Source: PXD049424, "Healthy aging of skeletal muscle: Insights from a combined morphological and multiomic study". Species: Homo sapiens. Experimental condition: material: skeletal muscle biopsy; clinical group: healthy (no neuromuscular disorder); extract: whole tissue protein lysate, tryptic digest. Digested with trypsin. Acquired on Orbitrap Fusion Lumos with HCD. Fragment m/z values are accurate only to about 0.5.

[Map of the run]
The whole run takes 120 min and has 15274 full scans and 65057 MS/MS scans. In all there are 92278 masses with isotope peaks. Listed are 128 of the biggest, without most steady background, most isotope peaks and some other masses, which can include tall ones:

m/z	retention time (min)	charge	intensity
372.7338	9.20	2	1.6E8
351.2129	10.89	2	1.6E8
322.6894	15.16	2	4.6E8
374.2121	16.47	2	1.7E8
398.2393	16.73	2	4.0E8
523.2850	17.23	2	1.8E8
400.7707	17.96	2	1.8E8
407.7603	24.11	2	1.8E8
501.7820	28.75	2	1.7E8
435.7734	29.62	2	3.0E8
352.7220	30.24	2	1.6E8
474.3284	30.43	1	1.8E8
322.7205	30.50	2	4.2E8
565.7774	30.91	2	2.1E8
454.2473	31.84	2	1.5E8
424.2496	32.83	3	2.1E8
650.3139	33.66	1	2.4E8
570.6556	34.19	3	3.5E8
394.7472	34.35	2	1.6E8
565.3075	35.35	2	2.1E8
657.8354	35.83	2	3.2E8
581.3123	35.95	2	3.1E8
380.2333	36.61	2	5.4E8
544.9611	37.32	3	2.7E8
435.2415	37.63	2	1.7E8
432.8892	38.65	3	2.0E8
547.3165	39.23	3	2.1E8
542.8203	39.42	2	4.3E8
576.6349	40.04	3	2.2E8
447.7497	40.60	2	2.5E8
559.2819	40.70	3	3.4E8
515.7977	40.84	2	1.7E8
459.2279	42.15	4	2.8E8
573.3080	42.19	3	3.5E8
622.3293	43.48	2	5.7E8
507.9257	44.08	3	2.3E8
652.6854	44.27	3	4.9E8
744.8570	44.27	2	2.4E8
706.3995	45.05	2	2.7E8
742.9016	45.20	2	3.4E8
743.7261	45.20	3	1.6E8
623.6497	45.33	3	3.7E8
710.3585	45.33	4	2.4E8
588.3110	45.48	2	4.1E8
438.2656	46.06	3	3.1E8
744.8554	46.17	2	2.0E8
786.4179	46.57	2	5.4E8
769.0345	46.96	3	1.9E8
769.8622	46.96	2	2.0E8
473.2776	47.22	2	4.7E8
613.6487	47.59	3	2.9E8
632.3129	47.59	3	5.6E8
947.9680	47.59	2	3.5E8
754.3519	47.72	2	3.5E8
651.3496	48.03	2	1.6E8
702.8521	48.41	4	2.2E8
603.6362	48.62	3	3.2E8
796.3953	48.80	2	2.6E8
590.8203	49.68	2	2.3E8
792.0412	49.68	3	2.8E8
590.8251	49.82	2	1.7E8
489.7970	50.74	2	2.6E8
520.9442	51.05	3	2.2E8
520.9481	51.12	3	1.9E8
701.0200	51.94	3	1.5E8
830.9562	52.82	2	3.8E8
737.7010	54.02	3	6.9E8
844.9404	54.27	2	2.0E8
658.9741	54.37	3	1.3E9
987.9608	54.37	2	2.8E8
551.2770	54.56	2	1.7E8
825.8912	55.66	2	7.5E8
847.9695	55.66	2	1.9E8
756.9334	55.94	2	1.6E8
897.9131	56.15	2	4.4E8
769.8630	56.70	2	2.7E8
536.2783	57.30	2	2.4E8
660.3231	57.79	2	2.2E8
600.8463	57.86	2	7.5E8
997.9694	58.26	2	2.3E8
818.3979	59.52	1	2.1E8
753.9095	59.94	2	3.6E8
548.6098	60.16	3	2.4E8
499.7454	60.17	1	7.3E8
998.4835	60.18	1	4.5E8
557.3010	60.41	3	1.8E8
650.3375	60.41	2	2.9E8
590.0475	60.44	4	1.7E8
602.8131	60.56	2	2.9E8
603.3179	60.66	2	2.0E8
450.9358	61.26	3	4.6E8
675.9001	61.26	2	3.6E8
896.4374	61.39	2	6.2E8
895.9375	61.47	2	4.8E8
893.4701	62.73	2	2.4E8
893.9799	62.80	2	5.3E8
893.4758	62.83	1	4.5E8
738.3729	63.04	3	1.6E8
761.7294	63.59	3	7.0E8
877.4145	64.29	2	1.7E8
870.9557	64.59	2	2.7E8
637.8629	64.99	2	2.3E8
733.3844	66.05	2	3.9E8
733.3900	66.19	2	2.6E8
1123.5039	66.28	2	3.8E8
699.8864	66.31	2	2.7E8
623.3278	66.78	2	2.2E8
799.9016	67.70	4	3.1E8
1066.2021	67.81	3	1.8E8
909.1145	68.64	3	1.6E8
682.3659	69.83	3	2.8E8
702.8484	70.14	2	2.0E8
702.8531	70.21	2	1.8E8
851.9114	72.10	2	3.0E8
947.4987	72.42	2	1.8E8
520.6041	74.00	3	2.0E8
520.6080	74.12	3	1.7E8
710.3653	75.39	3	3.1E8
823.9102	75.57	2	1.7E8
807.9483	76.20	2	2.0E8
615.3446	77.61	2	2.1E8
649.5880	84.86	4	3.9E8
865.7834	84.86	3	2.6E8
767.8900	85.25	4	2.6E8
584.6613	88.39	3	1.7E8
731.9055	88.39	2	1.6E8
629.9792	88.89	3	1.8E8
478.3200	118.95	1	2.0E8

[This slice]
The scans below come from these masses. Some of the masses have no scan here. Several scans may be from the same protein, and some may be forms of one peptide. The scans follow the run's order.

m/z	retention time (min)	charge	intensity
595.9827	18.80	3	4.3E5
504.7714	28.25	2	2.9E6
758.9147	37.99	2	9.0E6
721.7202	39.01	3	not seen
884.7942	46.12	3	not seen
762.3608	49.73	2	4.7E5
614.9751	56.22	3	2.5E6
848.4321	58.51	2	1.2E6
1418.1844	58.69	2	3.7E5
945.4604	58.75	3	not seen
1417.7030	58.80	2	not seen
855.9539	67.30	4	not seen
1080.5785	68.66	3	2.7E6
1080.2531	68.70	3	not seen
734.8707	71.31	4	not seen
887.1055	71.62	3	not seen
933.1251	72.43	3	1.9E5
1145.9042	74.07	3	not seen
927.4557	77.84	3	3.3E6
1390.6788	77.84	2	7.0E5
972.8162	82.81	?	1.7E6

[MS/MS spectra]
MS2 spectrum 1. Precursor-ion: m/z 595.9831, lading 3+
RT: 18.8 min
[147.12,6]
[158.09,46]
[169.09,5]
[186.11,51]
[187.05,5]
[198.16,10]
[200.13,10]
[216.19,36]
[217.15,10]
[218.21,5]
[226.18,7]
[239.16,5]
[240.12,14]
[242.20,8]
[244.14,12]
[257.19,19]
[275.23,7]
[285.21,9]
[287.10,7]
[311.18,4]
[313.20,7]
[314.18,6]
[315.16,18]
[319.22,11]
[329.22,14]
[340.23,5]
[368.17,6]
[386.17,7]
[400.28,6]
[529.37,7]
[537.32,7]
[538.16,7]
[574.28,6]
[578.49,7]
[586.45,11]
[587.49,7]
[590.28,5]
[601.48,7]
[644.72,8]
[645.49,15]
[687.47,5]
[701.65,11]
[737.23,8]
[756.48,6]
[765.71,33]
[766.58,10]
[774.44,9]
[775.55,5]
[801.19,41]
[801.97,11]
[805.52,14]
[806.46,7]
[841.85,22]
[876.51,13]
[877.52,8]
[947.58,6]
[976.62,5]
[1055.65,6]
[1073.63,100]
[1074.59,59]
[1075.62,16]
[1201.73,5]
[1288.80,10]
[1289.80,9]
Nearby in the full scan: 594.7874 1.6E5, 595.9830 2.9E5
Best candidate: NAAGAISKPSDSTGPITAK
Est. probability: 0.99
Interpreted peaks:
* 1073.63 = y11
* 1074.59 = y11 isotope
* 186.11 = b2
* 158.09 = a2
* 801.19 = y17^2+
* 765.71 = y16^2+
* 257.19 = b3
* 240.12 = b3-NH3
* 586.45 = y6
* 701.65 = y14^2+
* 319.22 = y3
* 200.13 = y2-H2O
* 1288.80 = y13
* 774.44 = y8
* 1289.80 = y13 isotope
* 644.72 = y13^2+
* 737.23 = y15^2+
* 529.37 = y5
* 537.32 = y11^2+
* 368.17 = b5-NH3
* 1055.65 = y11-H2O
* 147.12 = y1
* 687.47 = y7
* 1201.73 = y12
* 169.09 = b2-NH3
* 976.62 = y10
* 775.55 = y8 isotope
* 239.16 = b3-H2O

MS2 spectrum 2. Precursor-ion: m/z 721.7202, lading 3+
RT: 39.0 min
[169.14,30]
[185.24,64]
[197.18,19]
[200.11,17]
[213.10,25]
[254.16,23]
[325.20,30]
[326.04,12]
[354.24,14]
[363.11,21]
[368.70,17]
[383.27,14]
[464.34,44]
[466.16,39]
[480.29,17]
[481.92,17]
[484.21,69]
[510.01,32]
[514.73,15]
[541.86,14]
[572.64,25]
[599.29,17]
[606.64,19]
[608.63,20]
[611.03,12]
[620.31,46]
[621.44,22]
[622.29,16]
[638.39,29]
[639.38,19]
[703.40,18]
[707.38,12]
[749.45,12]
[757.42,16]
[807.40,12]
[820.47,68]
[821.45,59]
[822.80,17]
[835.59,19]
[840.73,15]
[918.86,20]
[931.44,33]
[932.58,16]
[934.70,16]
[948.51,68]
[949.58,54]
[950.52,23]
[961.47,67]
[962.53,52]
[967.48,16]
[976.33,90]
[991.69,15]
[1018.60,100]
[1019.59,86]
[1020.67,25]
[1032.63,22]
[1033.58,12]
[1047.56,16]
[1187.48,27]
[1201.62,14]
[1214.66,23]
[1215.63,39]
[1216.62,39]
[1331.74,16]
Best candidate: VLDRPGPPEGPVQVTGVTSEK at M+1
Est. probability: 0.85
Close rivals: another sequence or form [0.15]
Interpreted peaks:
* 1018.60 = b10
* 484.21 = b4
* 820.47 = y8
* 948.51 = y9
* 961.47 = b9
* 185.24 = a2
* 962.53 = b9 isotope
* 620.31 = y6
* 464.34 = y4
* 931.44 = y9-NH3
* 510.01 = b10^2+
* 638.39 = b6
* 213.10 = b2
* 1214.66 = b12
* 621.44 = y6 isotope
* 363.11 = y3
* 703.40 = y7-H2O
* 599.29 = b12-NH3^2+ or b12-H2O^2+
* 368.70 = b7^2+
* 1047.56 = y10
* 932.58 = y9-NH3 isotope
* 1201.62 = y12
* 707.38 = a7

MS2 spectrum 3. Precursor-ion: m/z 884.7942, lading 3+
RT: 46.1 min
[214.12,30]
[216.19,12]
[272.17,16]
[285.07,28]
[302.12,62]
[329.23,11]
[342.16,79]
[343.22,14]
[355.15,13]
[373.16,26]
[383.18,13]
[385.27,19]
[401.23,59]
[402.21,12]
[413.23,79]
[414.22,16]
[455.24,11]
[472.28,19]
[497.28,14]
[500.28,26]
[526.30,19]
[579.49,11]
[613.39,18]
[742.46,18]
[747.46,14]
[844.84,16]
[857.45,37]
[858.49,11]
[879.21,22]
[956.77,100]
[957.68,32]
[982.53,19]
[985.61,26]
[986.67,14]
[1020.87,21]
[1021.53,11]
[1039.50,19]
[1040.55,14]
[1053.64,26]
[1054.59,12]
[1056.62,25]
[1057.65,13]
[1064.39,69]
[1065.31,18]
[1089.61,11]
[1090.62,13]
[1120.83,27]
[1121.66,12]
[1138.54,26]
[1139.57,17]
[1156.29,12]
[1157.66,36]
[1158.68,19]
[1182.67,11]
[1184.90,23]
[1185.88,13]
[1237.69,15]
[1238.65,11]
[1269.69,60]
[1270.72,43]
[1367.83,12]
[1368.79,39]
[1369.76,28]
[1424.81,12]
Best candidate: [+27.9949]-NAAGAISKPSDSTGPITAKDEVELPR
Est. probability: 0.90
Interpreted peaks:
* 956.77 = y18^2+
* 413.23 = b5
* 342.16 = b4
* 1064.39 = y20^2+
* 1270.72 = y11
* 857.45 = y7
* 1157.66 = y10
* 214.12 = b2
* 285.07 = b3
* 1120.83 = y21^2+
* 985.61 = y8
* 1056.62 = y9
* 1184.90 = y23^2+
* 879.21 = prec-H2O^3+
* 1020.87 = y19^2+ or b21^2+
* 1158.68 = y10 isotope
* 385.27 = y3
* 526.30 = b6
* 742.46 = y6
* 613.39 = y5
* 272.17 = y2
* 414.22 = b5 isotope
* 747.46 = y21^3+
* 986.67 = y8 isotope
* 497.28 = y4-NH3
* 1057.65 = y9 isotope
* 1367.83 = y12
* 1156.29 = y22^2+
* 1424.81 = y13
* 858.49 = y7 isotope
* 579.49 = y10^2+

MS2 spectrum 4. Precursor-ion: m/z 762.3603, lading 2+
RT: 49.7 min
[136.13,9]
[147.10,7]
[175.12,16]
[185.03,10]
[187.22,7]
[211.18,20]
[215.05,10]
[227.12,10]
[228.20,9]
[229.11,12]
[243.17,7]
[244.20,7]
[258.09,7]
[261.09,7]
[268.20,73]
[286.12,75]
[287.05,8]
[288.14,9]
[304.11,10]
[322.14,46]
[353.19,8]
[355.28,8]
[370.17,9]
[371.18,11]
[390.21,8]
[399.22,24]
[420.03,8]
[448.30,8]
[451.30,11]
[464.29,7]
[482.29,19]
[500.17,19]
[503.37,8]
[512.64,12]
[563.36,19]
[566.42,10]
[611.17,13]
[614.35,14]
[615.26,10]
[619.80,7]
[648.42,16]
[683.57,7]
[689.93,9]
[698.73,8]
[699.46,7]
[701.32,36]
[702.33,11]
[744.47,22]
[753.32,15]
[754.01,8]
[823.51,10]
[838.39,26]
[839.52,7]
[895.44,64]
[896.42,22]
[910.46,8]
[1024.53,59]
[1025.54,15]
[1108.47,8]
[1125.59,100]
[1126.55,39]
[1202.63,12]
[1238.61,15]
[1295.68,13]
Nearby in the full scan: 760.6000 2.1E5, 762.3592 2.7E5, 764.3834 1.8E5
Best candidate: [+27.9949]-VTGLTEGHSYEFR
Est. probability: 0.90
Interpreted peaks:
* 1125.59 = y9
* 286.12 = b3
* 268.20 = b3-H2O
* 895.44 = y7
* 1024.53 = y8
* 322.14 = y2
* 1126.55 = y9 isotope
* 701.32 = y5
* 838.39 = y6
* 399.22 = b4
* 896.42 = y7 isotope
* 211.18 = b2-H2O
* 500.17 = b5
* 563.36 = y9^2+
* 482.29 = b5-H2O
* 175.12 = y1
* 648.42 = y11^2+
* 1238.61 = y10
* 753.32 = prec-H2O^2+
* 1025.54 = y8 isotope
* 614.35 = y4
* 1295.68 = y11
* 229.11 = b2
* 1202.63 = b11
* 512.64 = y8^2+
* 702.33 = y5 isotope
* 451.30 = y3
* 371.18 = a4
* 304.11 = y2-H2O
* 823.51 = b8
* 136.13 = imm. Y
* 910.46 = b9
* 448.30 = y7^2+
* 420.03 = y6^2+
* 1108.47 = y9-NH3
* 839.52 = y6 isotope
* 258.09 = a3
* 619.80 = y10^2+

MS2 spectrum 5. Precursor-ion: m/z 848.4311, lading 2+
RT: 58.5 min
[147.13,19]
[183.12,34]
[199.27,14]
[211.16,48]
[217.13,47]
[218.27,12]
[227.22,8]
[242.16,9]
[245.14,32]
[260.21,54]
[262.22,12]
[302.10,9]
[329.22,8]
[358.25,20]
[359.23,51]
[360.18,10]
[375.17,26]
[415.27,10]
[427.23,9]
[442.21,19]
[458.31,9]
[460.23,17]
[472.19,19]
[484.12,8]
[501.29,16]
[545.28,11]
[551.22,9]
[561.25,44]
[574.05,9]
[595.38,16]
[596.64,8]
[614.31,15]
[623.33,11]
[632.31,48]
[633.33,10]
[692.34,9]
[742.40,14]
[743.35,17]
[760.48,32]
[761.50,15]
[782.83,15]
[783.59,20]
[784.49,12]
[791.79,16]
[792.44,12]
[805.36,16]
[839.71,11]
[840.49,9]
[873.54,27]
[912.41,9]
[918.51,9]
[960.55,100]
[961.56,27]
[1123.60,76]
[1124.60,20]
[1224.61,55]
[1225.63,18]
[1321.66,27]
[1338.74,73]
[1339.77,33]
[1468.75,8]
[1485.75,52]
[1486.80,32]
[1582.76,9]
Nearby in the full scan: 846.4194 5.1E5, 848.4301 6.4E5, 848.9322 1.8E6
Best candidate: LPFNTYSIQAGEDLK
Est. probability: 0.99
Interpreted peaks:
* 960.55 = y9
* 1123.60 = y10
* 1338.74 = y12
* 1224.61 = y11
* 260.21 = y2
* 1485.75 = y13
* 211.16 = b2
* 632.31 = y6
* 561.25 = y5
* 183.12 = a2
* 1339.77 = y12 isotope
* 1486.80 = y13 isotope
* 760.48 = y7
* 961.56 = y9 isotope
* 873.54 = y8
* 1321.66 = b12
* 375.17 = y3
* 1124.60 = y10 isotope
* 358.25 = b3
* 472.19 = b4
* 147.13 = y1
* 1225.63 = y11 isotope
* 743.35 = y7-NH3 or y13^2+
* 805.36 = b7-H2O
* 614.31 = y6-H2O
* 761.50 = y7 isotope
* 742.40 = y7-H2O
* 839.71 = prec-H2O^2+
* 545.28 = a5
* 633.33 = y6 isotope
* 918.51 = b8-H2O
* 242.16 = y2-H2O
* 1582.76 = y14
* 1468.75 = y13-NH3

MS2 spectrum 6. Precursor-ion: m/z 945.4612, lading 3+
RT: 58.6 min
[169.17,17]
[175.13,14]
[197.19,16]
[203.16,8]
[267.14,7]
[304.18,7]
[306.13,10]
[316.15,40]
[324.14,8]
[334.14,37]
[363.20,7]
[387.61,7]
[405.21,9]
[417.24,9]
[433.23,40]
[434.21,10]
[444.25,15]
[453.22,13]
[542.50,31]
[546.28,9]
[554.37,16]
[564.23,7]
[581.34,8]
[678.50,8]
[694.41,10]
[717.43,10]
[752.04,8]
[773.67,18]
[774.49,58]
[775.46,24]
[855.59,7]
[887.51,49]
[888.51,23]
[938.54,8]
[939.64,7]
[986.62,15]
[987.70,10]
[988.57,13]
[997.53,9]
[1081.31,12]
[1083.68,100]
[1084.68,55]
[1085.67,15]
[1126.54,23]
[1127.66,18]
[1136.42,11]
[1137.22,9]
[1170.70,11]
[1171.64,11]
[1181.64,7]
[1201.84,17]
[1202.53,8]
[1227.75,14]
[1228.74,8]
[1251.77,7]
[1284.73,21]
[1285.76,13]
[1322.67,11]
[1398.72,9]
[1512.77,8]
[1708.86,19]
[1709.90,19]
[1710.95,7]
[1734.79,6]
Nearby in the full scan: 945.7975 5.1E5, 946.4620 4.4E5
Best candidate: DSMVIQWHEPVNNGGSPVIGYHLER
Est. probability: 0.99
Interpreted peaks:
* 1083.68 = y9
* 774.49 = y6
* 1084.68 = y9 isotope
* 887.51 = y7
* 316.15 = b3-H2O
* 433.23 = b4
* 334.14 = b3
* 542.50 = y9^2+
* 775.46 = y6 isotope
* 1126.54 = b9
* 888.51 = y7 isotope
* 1284.73 = y12
* 1709.90 = y16 isotope
* 1708.86 = y16
* 1127.66 = b9 isotope
* 1201.84 = y21^2+
* 554.37 = y4
* 986.62 = y8
* 444.25 = y7^2+
* 1227.75 = y11
* 175.13 = y1
* 1285.76 = y12 isotope
* 1081.31 = y19^2+
* 1170.70 = y10
* 1322.67 = b11
* 434.21 = b4 isotope
* 717.43 = y5
* 306.13 = a3
* 987.70 = y8 isotope
* 405.21 = a4
* 997.53 = b8
* 546.28 = b5
* 417.24 = y3
* 1398.72 = y13
* 1228.74 = y11 isotope
* 1512.77 = y14
* 203.16 = b2
* 387.61 = y6^2+
* 304.18 = y2
* 1734.79 = b16-NH3

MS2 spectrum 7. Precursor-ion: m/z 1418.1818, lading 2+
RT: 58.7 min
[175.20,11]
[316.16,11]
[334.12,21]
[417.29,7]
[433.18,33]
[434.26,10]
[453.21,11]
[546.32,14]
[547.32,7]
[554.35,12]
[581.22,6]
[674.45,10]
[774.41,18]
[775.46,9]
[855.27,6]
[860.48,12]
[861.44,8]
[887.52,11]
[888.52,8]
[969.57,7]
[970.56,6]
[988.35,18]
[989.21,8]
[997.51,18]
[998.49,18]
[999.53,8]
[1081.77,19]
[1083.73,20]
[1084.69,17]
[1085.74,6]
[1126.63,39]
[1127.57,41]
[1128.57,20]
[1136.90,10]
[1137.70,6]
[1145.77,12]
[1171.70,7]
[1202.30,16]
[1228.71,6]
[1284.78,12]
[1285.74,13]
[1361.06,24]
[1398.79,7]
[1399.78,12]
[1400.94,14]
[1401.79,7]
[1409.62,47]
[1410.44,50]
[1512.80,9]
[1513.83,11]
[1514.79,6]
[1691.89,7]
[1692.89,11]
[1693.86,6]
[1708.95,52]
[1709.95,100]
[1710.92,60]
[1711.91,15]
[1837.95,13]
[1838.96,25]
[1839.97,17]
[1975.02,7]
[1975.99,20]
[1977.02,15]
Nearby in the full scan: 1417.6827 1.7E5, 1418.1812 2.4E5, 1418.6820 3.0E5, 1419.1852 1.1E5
Best candidate: unknown

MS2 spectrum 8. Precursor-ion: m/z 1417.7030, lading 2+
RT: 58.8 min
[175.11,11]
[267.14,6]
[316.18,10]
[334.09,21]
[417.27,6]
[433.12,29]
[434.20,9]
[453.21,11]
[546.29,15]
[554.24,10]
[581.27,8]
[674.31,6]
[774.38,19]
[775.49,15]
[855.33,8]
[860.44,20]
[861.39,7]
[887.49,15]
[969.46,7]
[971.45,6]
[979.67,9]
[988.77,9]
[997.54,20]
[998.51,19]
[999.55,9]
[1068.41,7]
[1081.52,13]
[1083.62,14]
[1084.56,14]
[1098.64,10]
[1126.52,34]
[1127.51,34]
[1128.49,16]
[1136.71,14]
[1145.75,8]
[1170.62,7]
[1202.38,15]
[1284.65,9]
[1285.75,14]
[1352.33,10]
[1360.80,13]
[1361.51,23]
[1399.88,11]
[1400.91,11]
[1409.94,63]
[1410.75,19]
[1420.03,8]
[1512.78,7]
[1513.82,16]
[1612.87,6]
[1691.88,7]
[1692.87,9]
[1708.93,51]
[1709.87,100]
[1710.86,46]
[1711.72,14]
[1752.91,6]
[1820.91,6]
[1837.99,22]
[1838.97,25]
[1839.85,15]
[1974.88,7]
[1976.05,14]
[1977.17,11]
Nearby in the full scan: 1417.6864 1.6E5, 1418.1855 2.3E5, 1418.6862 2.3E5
The same neutral mass as scan 6, in a different charge state and at about the same time. Shared peaks include that scan's y6, y7, y9, y10, y12, y14, y16 and y19^2+.
Best candidate: DSMVIQWHEPVNNGGSPVIGYHLER
Est. probability: 0.90
Interpreted peaks:
* 1708.93 = y16
* 1126.52 = b9
* 433.12 = b4
* 1838.97 = y17 isotope
* 1837.99 = y17
* 334.09 = b3
* 997.54 = b8
* 860.44 = b7
* 774.38 = y6
* 546.29 = b5
* 887.49 = y7
* 1083.62 = y9
* 1081.52 = y19^2+
* 175.11 = y1 or a2
* 316.18 = b3-H2O
* 554.24 = y4
* 1098.64 = a9
* 434.20 = b4 isotope
* 1284.65 = y12
* 861.39 = b7 isotope
* 1974.88 = y18
* 1170.62 = y10
* 1691.88 = y16-NH3
* 1512.78 = y14
* 674.31 = b6
* 417.27 = y3

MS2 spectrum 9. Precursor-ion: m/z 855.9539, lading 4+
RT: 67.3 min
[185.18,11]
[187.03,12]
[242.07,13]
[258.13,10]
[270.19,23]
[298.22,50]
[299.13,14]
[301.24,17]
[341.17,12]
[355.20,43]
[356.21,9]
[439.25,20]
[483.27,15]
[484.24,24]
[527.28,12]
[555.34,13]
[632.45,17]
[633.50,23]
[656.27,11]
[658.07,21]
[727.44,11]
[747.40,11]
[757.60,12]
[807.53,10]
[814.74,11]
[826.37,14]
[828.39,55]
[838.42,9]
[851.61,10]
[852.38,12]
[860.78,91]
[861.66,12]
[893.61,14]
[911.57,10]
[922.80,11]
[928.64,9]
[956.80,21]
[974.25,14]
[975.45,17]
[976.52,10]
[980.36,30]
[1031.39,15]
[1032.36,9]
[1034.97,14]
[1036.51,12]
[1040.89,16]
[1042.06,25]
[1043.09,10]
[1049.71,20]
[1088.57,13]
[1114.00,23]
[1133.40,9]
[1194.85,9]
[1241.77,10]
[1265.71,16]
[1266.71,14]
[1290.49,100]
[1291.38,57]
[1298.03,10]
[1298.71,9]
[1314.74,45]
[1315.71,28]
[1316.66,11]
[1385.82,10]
Best candidate: [+27.9949]-VGLGEATSVPGTVKPEDKLEAPELDLDSELRK
Est. probability: 0.90
Interpreted peaks:
* 1290.49 = y23^2+
* 860.78 = y23^3+
* 828.39 = y22^3+
* 298.22 = b3
* 1314.74 = y11
* 355.20 = b4
* 1315.71 = y11 isotope
* 484.24 = b5
* 270.19 = a3
* 658.07 = y11^2+
* 975.45 = y8
* 632.45 = y5
* 1088.57 = y9
* 555.34 = b6
* 527.28 = a6 or y4-H2O
* 747.40 = y6
* 656.27 = b7
* 922.80 = y25^3+
* 185.18 = b2
* 976.52 = y8 isotope
* 851.61 = prec-H2O^4+
* 1241.77 = y22^2+
* 1385.82 = y12
* 911.57 = a10
* 356.21 = b4 isotope

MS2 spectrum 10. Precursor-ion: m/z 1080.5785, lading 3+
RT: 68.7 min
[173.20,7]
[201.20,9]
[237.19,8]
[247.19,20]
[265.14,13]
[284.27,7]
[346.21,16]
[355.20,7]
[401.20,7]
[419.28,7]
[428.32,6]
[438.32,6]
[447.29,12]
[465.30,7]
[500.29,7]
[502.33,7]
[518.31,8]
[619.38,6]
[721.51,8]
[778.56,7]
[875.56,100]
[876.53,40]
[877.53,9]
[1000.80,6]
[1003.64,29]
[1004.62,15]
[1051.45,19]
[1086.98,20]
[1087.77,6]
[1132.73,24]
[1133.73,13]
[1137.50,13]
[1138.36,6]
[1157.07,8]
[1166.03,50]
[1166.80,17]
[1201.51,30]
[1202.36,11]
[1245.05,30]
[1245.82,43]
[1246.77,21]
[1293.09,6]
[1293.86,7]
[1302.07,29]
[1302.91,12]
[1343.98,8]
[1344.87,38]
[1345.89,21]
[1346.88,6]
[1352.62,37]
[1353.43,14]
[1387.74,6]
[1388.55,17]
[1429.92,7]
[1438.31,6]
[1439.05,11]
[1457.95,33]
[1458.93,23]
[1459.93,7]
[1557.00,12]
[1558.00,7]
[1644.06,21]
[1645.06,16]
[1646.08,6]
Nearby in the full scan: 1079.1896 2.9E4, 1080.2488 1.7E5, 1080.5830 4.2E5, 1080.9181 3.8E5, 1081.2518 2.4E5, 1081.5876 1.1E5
Best candidate: YTVTATNSAGTATEN[+0.9840]LSVIVLEKPGPPVGPVR
Est. probability: 0.80
Close rivals: another sequence or form [0.20]
Interpreted peaks:
* 875.56 = y9
* 1166.03 = y23^2+
* 1245.82 = y12
* 876.53 = y9 isotope
* 1344.87 = y13
* 1352.62 = y27^2+
* 1457.95 = y14
* 1201.51 = y24^2+
* 1245.05 = y25^2+
* 1302.07 = y26^2+
* 1003.64 = y10
* 1132.73 = y11
* 1458.93 = y14 isotope
* 1246.77 = y12 isotope
* 1644.06 = y16
* 1345.89 = y13 isotope
* 1086.98 = y21^2+
* 247.19 = b2-H2O
* 1051.45 = y20^2+
* 1388.55 = y28^2+
* 346.21 = b3-H2O
* 1645.06 = y16 isotope
* 1004.62 = y10 isotope
* 265.14 = b2
* 1137.50 = y22^2+
* 1133.73 = y11 isotope
* 447.29 = b4-H2O
* 1557.00 = y15
* 1439.05 = y29^2+
* 721.51 = y7
* 237.19 = a2
* 518.31 = b5-H2O
* 1343.98 = y27-H2O^2+
* 502.33 = y10^2+
* 778.56 = y8
* 1558.00 = y15 isotope
* 465.30 = b4
* 1429.92 = y29-H2O^2+
* 428.32 = y4
* 438.32 = y9^2+
* 619.38 = b6-H2O

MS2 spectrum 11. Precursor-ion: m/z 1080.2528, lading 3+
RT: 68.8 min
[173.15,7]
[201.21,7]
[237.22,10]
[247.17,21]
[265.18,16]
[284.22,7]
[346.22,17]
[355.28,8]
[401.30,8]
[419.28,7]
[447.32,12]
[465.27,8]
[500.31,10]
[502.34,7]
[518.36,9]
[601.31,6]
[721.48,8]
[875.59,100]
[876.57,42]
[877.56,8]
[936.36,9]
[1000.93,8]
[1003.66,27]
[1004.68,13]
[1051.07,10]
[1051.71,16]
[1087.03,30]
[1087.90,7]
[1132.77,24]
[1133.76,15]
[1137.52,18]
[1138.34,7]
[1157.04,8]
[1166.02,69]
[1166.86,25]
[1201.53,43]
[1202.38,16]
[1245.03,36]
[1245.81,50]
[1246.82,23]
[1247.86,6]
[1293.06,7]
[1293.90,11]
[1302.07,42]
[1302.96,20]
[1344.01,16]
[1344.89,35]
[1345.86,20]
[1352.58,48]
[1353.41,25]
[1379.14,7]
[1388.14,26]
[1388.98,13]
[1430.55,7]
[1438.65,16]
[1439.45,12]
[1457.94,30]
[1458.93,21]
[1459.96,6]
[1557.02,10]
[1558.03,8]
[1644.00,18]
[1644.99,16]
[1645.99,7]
Best candidate: YTVTATNSAGTATENLSVIVLEKPGPPVGPVR
Est. probability: 0.99
Interpreted peaks:
* 875.59 = y9
* 1166.02 = y23^2+
* 1245.81 = y12
* 1352.58 = y27^2+
* 1201.53 = y24^2+
* 1302.07 = y26^2+
* 876.57 = y9 isotope
* 1245.03 = y25^2+
* 1344.89 = y13
* 1087.03 = y21^2+
* 1457.94 = y14
* 1003.66 = y10
* 1388.14 = y28^2+
* 1132.77 = y11
* 1246.82 = y12 isotope
* 247.17 = b2-H2O
* 1458.93 = y14 isotope
* 1345.86 = y13 isotope
* 1644.00 = y16
* 1137.52 = y22^2+
* 346.22 = b3-H2O
* 1644.99 = y16 isotope
* 1438.65 = y29^2+
* 265.18 = b2
* 1133.76 = y11 isotope
* 1004.68 = y10 isotope
* 447.32 = b4-H2O
* 237.22 = a2
* 1051.07 = y20^2+
* 1557.02 = y15
* 936.36 = y18^2+
* 518.36 = b5-H2O
* 1558.03 = y15 isotope
* 721.48 = y7
* 1000.93 = y19^2+
* 465.27 = b4
* 502.34 = y10^2+

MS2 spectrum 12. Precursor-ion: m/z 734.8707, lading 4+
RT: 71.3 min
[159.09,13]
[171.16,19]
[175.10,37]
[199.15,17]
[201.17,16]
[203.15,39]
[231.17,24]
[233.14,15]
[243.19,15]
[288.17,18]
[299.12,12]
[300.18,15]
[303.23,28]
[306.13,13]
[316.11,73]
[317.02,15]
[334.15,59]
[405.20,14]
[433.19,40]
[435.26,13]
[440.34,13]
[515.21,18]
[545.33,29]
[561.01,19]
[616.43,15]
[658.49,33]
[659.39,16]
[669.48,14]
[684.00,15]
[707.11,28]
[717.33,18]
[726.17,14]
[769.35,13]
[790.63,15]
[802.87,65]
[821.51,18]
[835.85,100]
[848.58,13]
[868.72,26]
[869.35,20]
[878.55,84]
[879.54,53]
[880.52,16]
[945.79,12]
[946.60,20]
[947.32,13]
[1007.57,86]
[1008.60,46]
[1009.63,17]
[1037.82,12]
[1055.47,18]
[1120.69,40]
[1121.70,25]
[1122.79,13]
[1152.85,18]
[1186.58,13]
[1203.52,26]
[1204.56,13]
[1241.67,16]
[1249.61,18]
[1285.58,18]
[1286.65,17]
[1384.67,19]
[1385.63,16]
Best candidate: DSMVVTWARPVDDGGTEIEGYILEKR
Est. probability: 0.99
Interpreted peaks:
* 1007.57 = y8
* 878.55 = y7
* 316.11 = b3-H2O
* 802.87 = y21^3+
* 334.15 = b3
* 879.54 = y7 isotope
* 1008.60 = y8 isotope
* 1120.69 = y9
* 433.19 = b4
* 203.15 = b2
* 175.10 = y1
* 658.49 = y5
* 545.33 = y4
* 303.23 = y2
* 868.72 = y23^3+
* 1203.52 = y21^2+
* 1121.70 = y9 isotope
* 561.01 = y9^2+
* 821.51 = y6
* 1152.85 = y20^2+
* 1249.61 = y10
* 659.39 = y5 isotope
* 790.63 = y14^2+
* 405.20 = a4
* 159.09 = imm. W
* 306.13 = a3

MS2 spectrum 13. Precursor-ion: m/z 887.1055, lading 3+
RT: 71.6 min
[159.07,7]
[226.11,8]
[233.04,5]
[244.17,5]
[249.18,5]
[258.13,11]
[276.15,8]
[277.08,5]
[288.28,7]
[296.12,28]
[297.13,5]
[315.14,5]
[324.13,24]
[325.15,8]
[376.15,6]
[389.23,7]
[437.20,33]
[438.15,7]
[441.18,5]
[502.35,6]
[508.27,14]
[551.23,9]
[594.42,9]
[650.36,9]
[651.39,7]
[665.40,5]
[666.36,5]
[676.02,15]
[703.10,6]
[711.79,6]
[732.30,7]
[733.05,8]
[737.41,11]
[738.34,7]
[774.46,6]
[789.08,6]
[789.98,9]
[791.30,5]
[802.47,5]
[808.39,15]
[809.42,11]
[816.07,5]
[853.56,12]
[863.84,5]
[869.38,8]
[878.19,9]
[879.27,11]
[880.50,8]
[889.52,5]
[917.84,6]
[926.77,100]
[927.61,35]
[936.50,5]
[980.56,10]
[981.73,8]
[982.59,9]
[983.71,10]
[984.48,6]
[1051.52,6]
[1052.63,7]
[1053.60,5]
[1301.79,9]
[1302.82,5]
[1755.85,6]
Best candidate: C[+57.0215]YLAWNPPLQDGGANISHYIIEK
Est. probability: 0.99
Interpreted peaks:
* 926.77 = y17^2+
* 437.20 = b3
* 296.12 = a2
* 324.13 = b2
* 808.39 = b6
* 508.27 = b4
* 258.13 = y2-H2O
* 983.71 = y18^2+
* 1301.79 = y12
* 878.19 = y16^2+
* 650.36 = y18-H2O^3+ or y18-NH3^3+
* 594.42 = y10^2+
* 276.15 = y2
* 438.15 = b3 isotope
* 159.07 = imm. W
* 389.23 = y3
* 502.35 = y4
* 889.52 = y7
* 802.47 = y6
* 791.30 = b6-NH3
* 666.36 = a5
* 665.40 = y5
* 1302.82 = y12 isotope

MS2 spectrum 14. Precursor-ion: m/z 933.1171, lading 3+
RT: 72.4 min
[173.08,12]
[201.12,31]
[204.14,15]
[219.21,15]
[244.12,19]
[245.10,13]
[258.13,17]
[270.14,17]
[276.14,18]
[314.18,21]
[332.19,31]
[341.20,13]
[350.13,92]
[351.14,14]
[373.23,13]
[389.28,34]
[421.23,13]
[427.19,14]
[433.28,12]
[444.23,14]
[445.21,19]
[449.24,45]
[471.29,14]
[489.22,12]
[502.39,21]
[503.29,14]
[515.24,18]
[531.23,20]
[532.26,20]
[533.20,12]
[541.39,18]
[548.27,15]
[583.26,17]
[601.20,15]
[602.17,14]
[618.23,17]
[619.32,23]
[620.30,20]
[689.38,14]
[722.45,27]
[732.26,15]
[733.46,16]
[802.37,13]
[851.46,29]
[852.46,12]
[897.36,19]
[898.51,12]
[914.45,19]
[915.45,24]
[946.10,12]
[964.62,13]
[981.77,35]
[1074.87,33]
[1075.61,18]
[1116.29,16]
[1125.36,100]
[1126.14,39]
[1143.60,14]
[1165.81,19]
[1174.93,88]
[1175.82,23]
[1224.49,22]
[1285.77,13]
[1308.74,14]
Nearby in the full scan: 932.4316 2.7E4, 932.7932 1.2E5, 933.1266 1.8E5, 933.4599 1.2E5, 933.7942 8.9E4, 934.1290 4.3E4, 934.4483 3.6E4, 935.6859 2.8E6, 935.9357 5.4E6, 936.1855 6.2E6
Best candidate: DSM[+15.9949]VVTWARPVDDGGTEIEGYILEK at M+1
Est. probability: 0.80
Close rivals: another sequence or form [0.20]
Interpreted peaks:
* 1125.36 = y20^2+
* 350.13 = b3
* 1174.93 = y21^2+
* 449.24 = b4
* 981.77 = y18^2+
* 389.28 = y3
* 1074.87 = y19^2+
* 332.19 = b3-H2O
* 851.46 = y7
* 722.45 = y6
* 1224.49 = y22^2+
* 502.39 = y4
* 1165.81 = y21-H2O^2+
* 1075.61 = y9-H2O
* 276.14 = y2
* 258.13 = y2-H2O
* 548.27 = b5
* 351.14 = b3 isotope
* 1308.74 = y12
* 964.62 = y8 or b18-H2O^2+
* 421.23 = a4
* 946.10 = y17^2+

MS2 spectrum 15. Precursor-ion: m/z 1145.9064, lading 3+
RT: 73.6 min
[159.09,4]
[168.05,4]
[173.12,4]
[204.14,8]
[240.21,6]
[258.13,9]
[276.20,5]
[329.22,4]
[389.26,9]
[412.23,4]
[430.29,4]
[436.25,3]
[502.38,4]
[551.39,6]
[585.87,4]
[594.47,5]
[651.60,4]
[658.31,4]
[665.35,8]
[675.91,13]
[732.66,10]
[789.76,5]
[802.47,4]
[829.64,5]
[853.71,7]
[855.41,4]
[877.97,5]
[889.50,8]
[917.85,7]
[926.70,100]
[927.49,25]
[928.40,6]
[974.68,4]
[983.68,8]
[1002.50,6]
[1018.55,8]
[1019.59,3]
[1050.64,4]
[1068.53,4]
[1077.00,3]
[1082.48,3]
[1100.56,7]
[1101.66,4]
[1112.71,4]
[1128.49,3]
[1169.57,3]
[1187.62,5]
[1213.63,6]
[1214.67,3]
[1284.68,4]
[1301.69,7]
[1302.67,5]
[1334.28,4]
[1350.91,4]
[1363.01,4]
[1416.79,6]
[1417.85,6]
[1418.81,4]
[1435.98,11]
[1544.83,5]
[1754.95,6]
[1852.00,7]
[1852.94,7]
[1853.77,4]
Compared with scan 13, the neutral mass is about 776.40 Da heavier. The peaks in common include scan 13's y5, y6, y7, y10^2+, y12, y16^2+, y17^2+ and y18^2+. Shifted by that mass: that scan's b2 to 1100.56 (b10 here), b3 to 1213.63 (b11 here).
Best candidate: VTGVTAEKC[+47.9847]YLAWNPPLQDGGANISHYIIEK
Est. probability: 0.75
Close rivals: another sequence or form [0.25]
Interpreted peaks:
* 926.70 = y17^2+
* 389.26 = y3
* 258.13 = b3
* 889.50 = y7
* 665.35 = y5
* 983.68 = y18^2+
* 1301.69 = y12
* 1852.94 = y17 isotope
* 1100.56 = b10
* 1852.00 = y17
* 240.21 = b3-H2O
* 1416.79 = y13
* 1754.95 = y16
* 1002.50 = y8
* 1213.63 = b11
* 1417.85 = y13 isotope
* 877.97 = y16^2+
* 1302.67 = y12 isotope
* 1544.83 = y14
* 829.64 = y15^2+
* 276.20 = y2
* 1187.62 = y10
* 594.47 = y10^2+
* 502.38 = y4
* 159.09 = imm. W
* 1101.66 = b10 isotope
* 329.22 = a4
* 658.31 = b7
* 430.29 = a5
* 802.47 = y6
* 173.12 = a2
* 1169.57 = y10-H2O
* 1214.67 = b11 isotope
* 1082.48 = b10-H2O

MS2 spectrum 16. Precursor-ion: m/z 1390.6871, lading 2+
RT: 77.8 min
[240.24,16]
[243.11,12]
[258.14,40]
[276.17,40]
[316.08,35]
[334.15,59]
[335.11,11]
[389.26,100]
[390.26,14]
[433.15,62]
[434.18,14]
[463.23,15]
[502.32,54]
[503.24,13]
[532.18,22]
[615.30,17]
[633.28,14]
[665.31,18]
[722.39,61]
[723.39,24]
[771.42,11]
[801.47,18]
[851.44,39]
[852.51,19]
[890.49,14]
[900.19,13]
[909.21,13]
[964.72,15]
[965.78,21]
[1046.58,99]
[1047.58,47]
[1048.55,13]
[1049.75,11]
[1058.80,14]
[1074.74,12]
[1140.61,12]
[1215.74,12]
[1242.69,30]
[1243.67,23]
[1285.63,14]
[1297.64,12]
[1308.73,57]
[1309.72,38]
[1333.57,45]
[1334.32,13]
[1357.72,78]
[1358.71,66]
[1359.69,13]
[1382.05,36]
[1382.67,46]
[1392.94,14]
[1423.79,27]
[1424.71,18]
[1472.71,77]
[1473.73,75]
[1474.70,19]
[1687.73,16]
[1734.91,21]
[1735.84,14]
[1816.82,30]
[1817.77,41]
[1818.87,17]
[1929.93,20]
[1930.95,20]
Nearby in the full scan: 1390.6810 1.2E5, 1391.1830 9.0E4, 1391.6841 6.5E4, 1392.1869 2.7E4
Compared with scan 12, this peptide measures about 156.09 Da lighter. Shared peaks include scan 12's b3 and b4. Shifted by that mass: scan 12's y4 to 389.26 (y3 here), y5 to 502.32 (y4 here), y6 to 665.31 (y5 here), y7 to 722.39 (y6 here), y8 to 851.44 (y7 here).
Best candidate: DSMVVTWARPVDDGGTEIEGYILEK
Est. probability: 0.90
Interpreted peaks:
* 389.26 = y3
* 1046.58 = b9
* 1357.72 = b12
* 1472.71 = b13
* 1473.73 = b13 isotope
* 1358.71 = b12 isotope
* 433.15 = b4
* 722.39 = y6
* 334.15 = b3
* 1308.73 = y12
* 502.32 = y4
* 1047.58 = b9 isotope
* 1333.57 = y24^2+
* 1817.77 = b17 isotope
* 276.17 = y2
* 258.14 = y2-H2O
* 851.44 = y7
* 1309.72 = y12 isotope
* 1382.05 = prec-H2O^2+
* 316.08 = b3-H2O
* 1816.82 = b17
* 1242.69 = b11
* 1423.79 = y13
* 723.39 = y6 isotope
* 1243.67 = b11 isotope
* 532.18 = b5
* 1734.91 = y16
* 1929.93 = b18
* 1930.95 = b18 isotope
* 852.51 = y7 isotope
* 801.47 = b7-H2O
* 665.31 = y5
* 1424.71 = y13 isotope
* 615.30 = b6-H2O
* 1687.73 = b16
* 964.72 = y8
* 1735.84 = y16 isotope
* 390.26 = y3 isotope
* 633.28 = b6
* 1058.80 = b20^2+
* 434.18 = b4 isotope
* 890.49 = b8
* 909.21 = b17^2+
* 503.24 = y4 isotope
* 1074.74 = y19^2+

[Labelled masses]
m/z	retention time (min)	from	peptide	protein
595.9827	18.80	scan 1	NAAGAISKPSDSTGPITAK	TTN
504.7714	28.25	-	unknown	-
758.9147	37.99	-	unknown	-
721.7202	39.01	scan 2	VLDRPGPPEGPVQVTGVTSEK at M+1	TTN
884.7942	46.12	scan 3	[+27.9949]-NAAGAISKPSDSTGPITAKDEVELPR	TTN
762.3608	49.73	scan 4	[+27.9949]-VTGLTEGHSYEFR	TTN
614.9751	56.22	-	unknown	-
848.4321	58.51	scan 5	LPFNTYSIQAGEDLK	TTN
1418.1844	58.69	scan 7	unknown	-
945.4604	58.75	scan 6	DSMVIQWHEPVNNGGSPVIGYHLER	TTN
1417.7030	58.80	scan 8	DSMVIQWHEPVNNGGSPVIGYHLER	TTN
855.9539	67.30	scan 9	[+27.9949]-VGLGEATSVPGTVKPEDKLEAPELDLDSELRK	TTN
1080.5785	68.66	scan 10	YTVTATNSAGTATEN[+0.9840]LSVIVLEKPGPPVGPVR (uncertain)	TTN, if the peptide is right
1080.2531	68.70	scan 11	YTVTATNSAGTATENLSVIVLEKPGPPVGPVR	TTN
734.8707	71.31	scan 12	DSMVVTWARPVDDGGTEIEGYILEKR	TTN
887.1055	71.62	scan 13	C[+57.0215]YLAWNPPLQDGGANISHYIIEK	TTN
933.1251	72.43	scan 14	DSM[+15.9949]VVTWARPVDDGGTEIEGYILEK at M+1 (uncertain)	TTN, if the peptide is right
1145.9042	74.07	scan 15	VTGVTAEKC[+47.9847]YLAWNPPLQDGGANISHYIIEK (uncertain)	TTN, if the peptide is right
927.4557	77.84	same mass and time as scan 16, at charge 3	DSMVVTWARPVDDGGTEIEGYILEK	TTN
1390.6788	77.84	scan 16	DSMVVTWARPVDDGGTEIEGYILEK	TTN
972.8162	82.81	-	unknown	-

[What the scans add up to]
- Scans 1, 2, 3, 4, 5, 6, 8, 9, 11, 12, 13 and 16: 11 peptides of Titin (TTN, Q8WZ42). These scans cover residues 24364-24388, 24526-24551, 24642-24662, 24928-24959, 25243-25257, 25309-25340, 25746-25768, 25843-25868 and 25890-25902 of its 34350 residues. Scans 10, 14 and 15 may belong here too.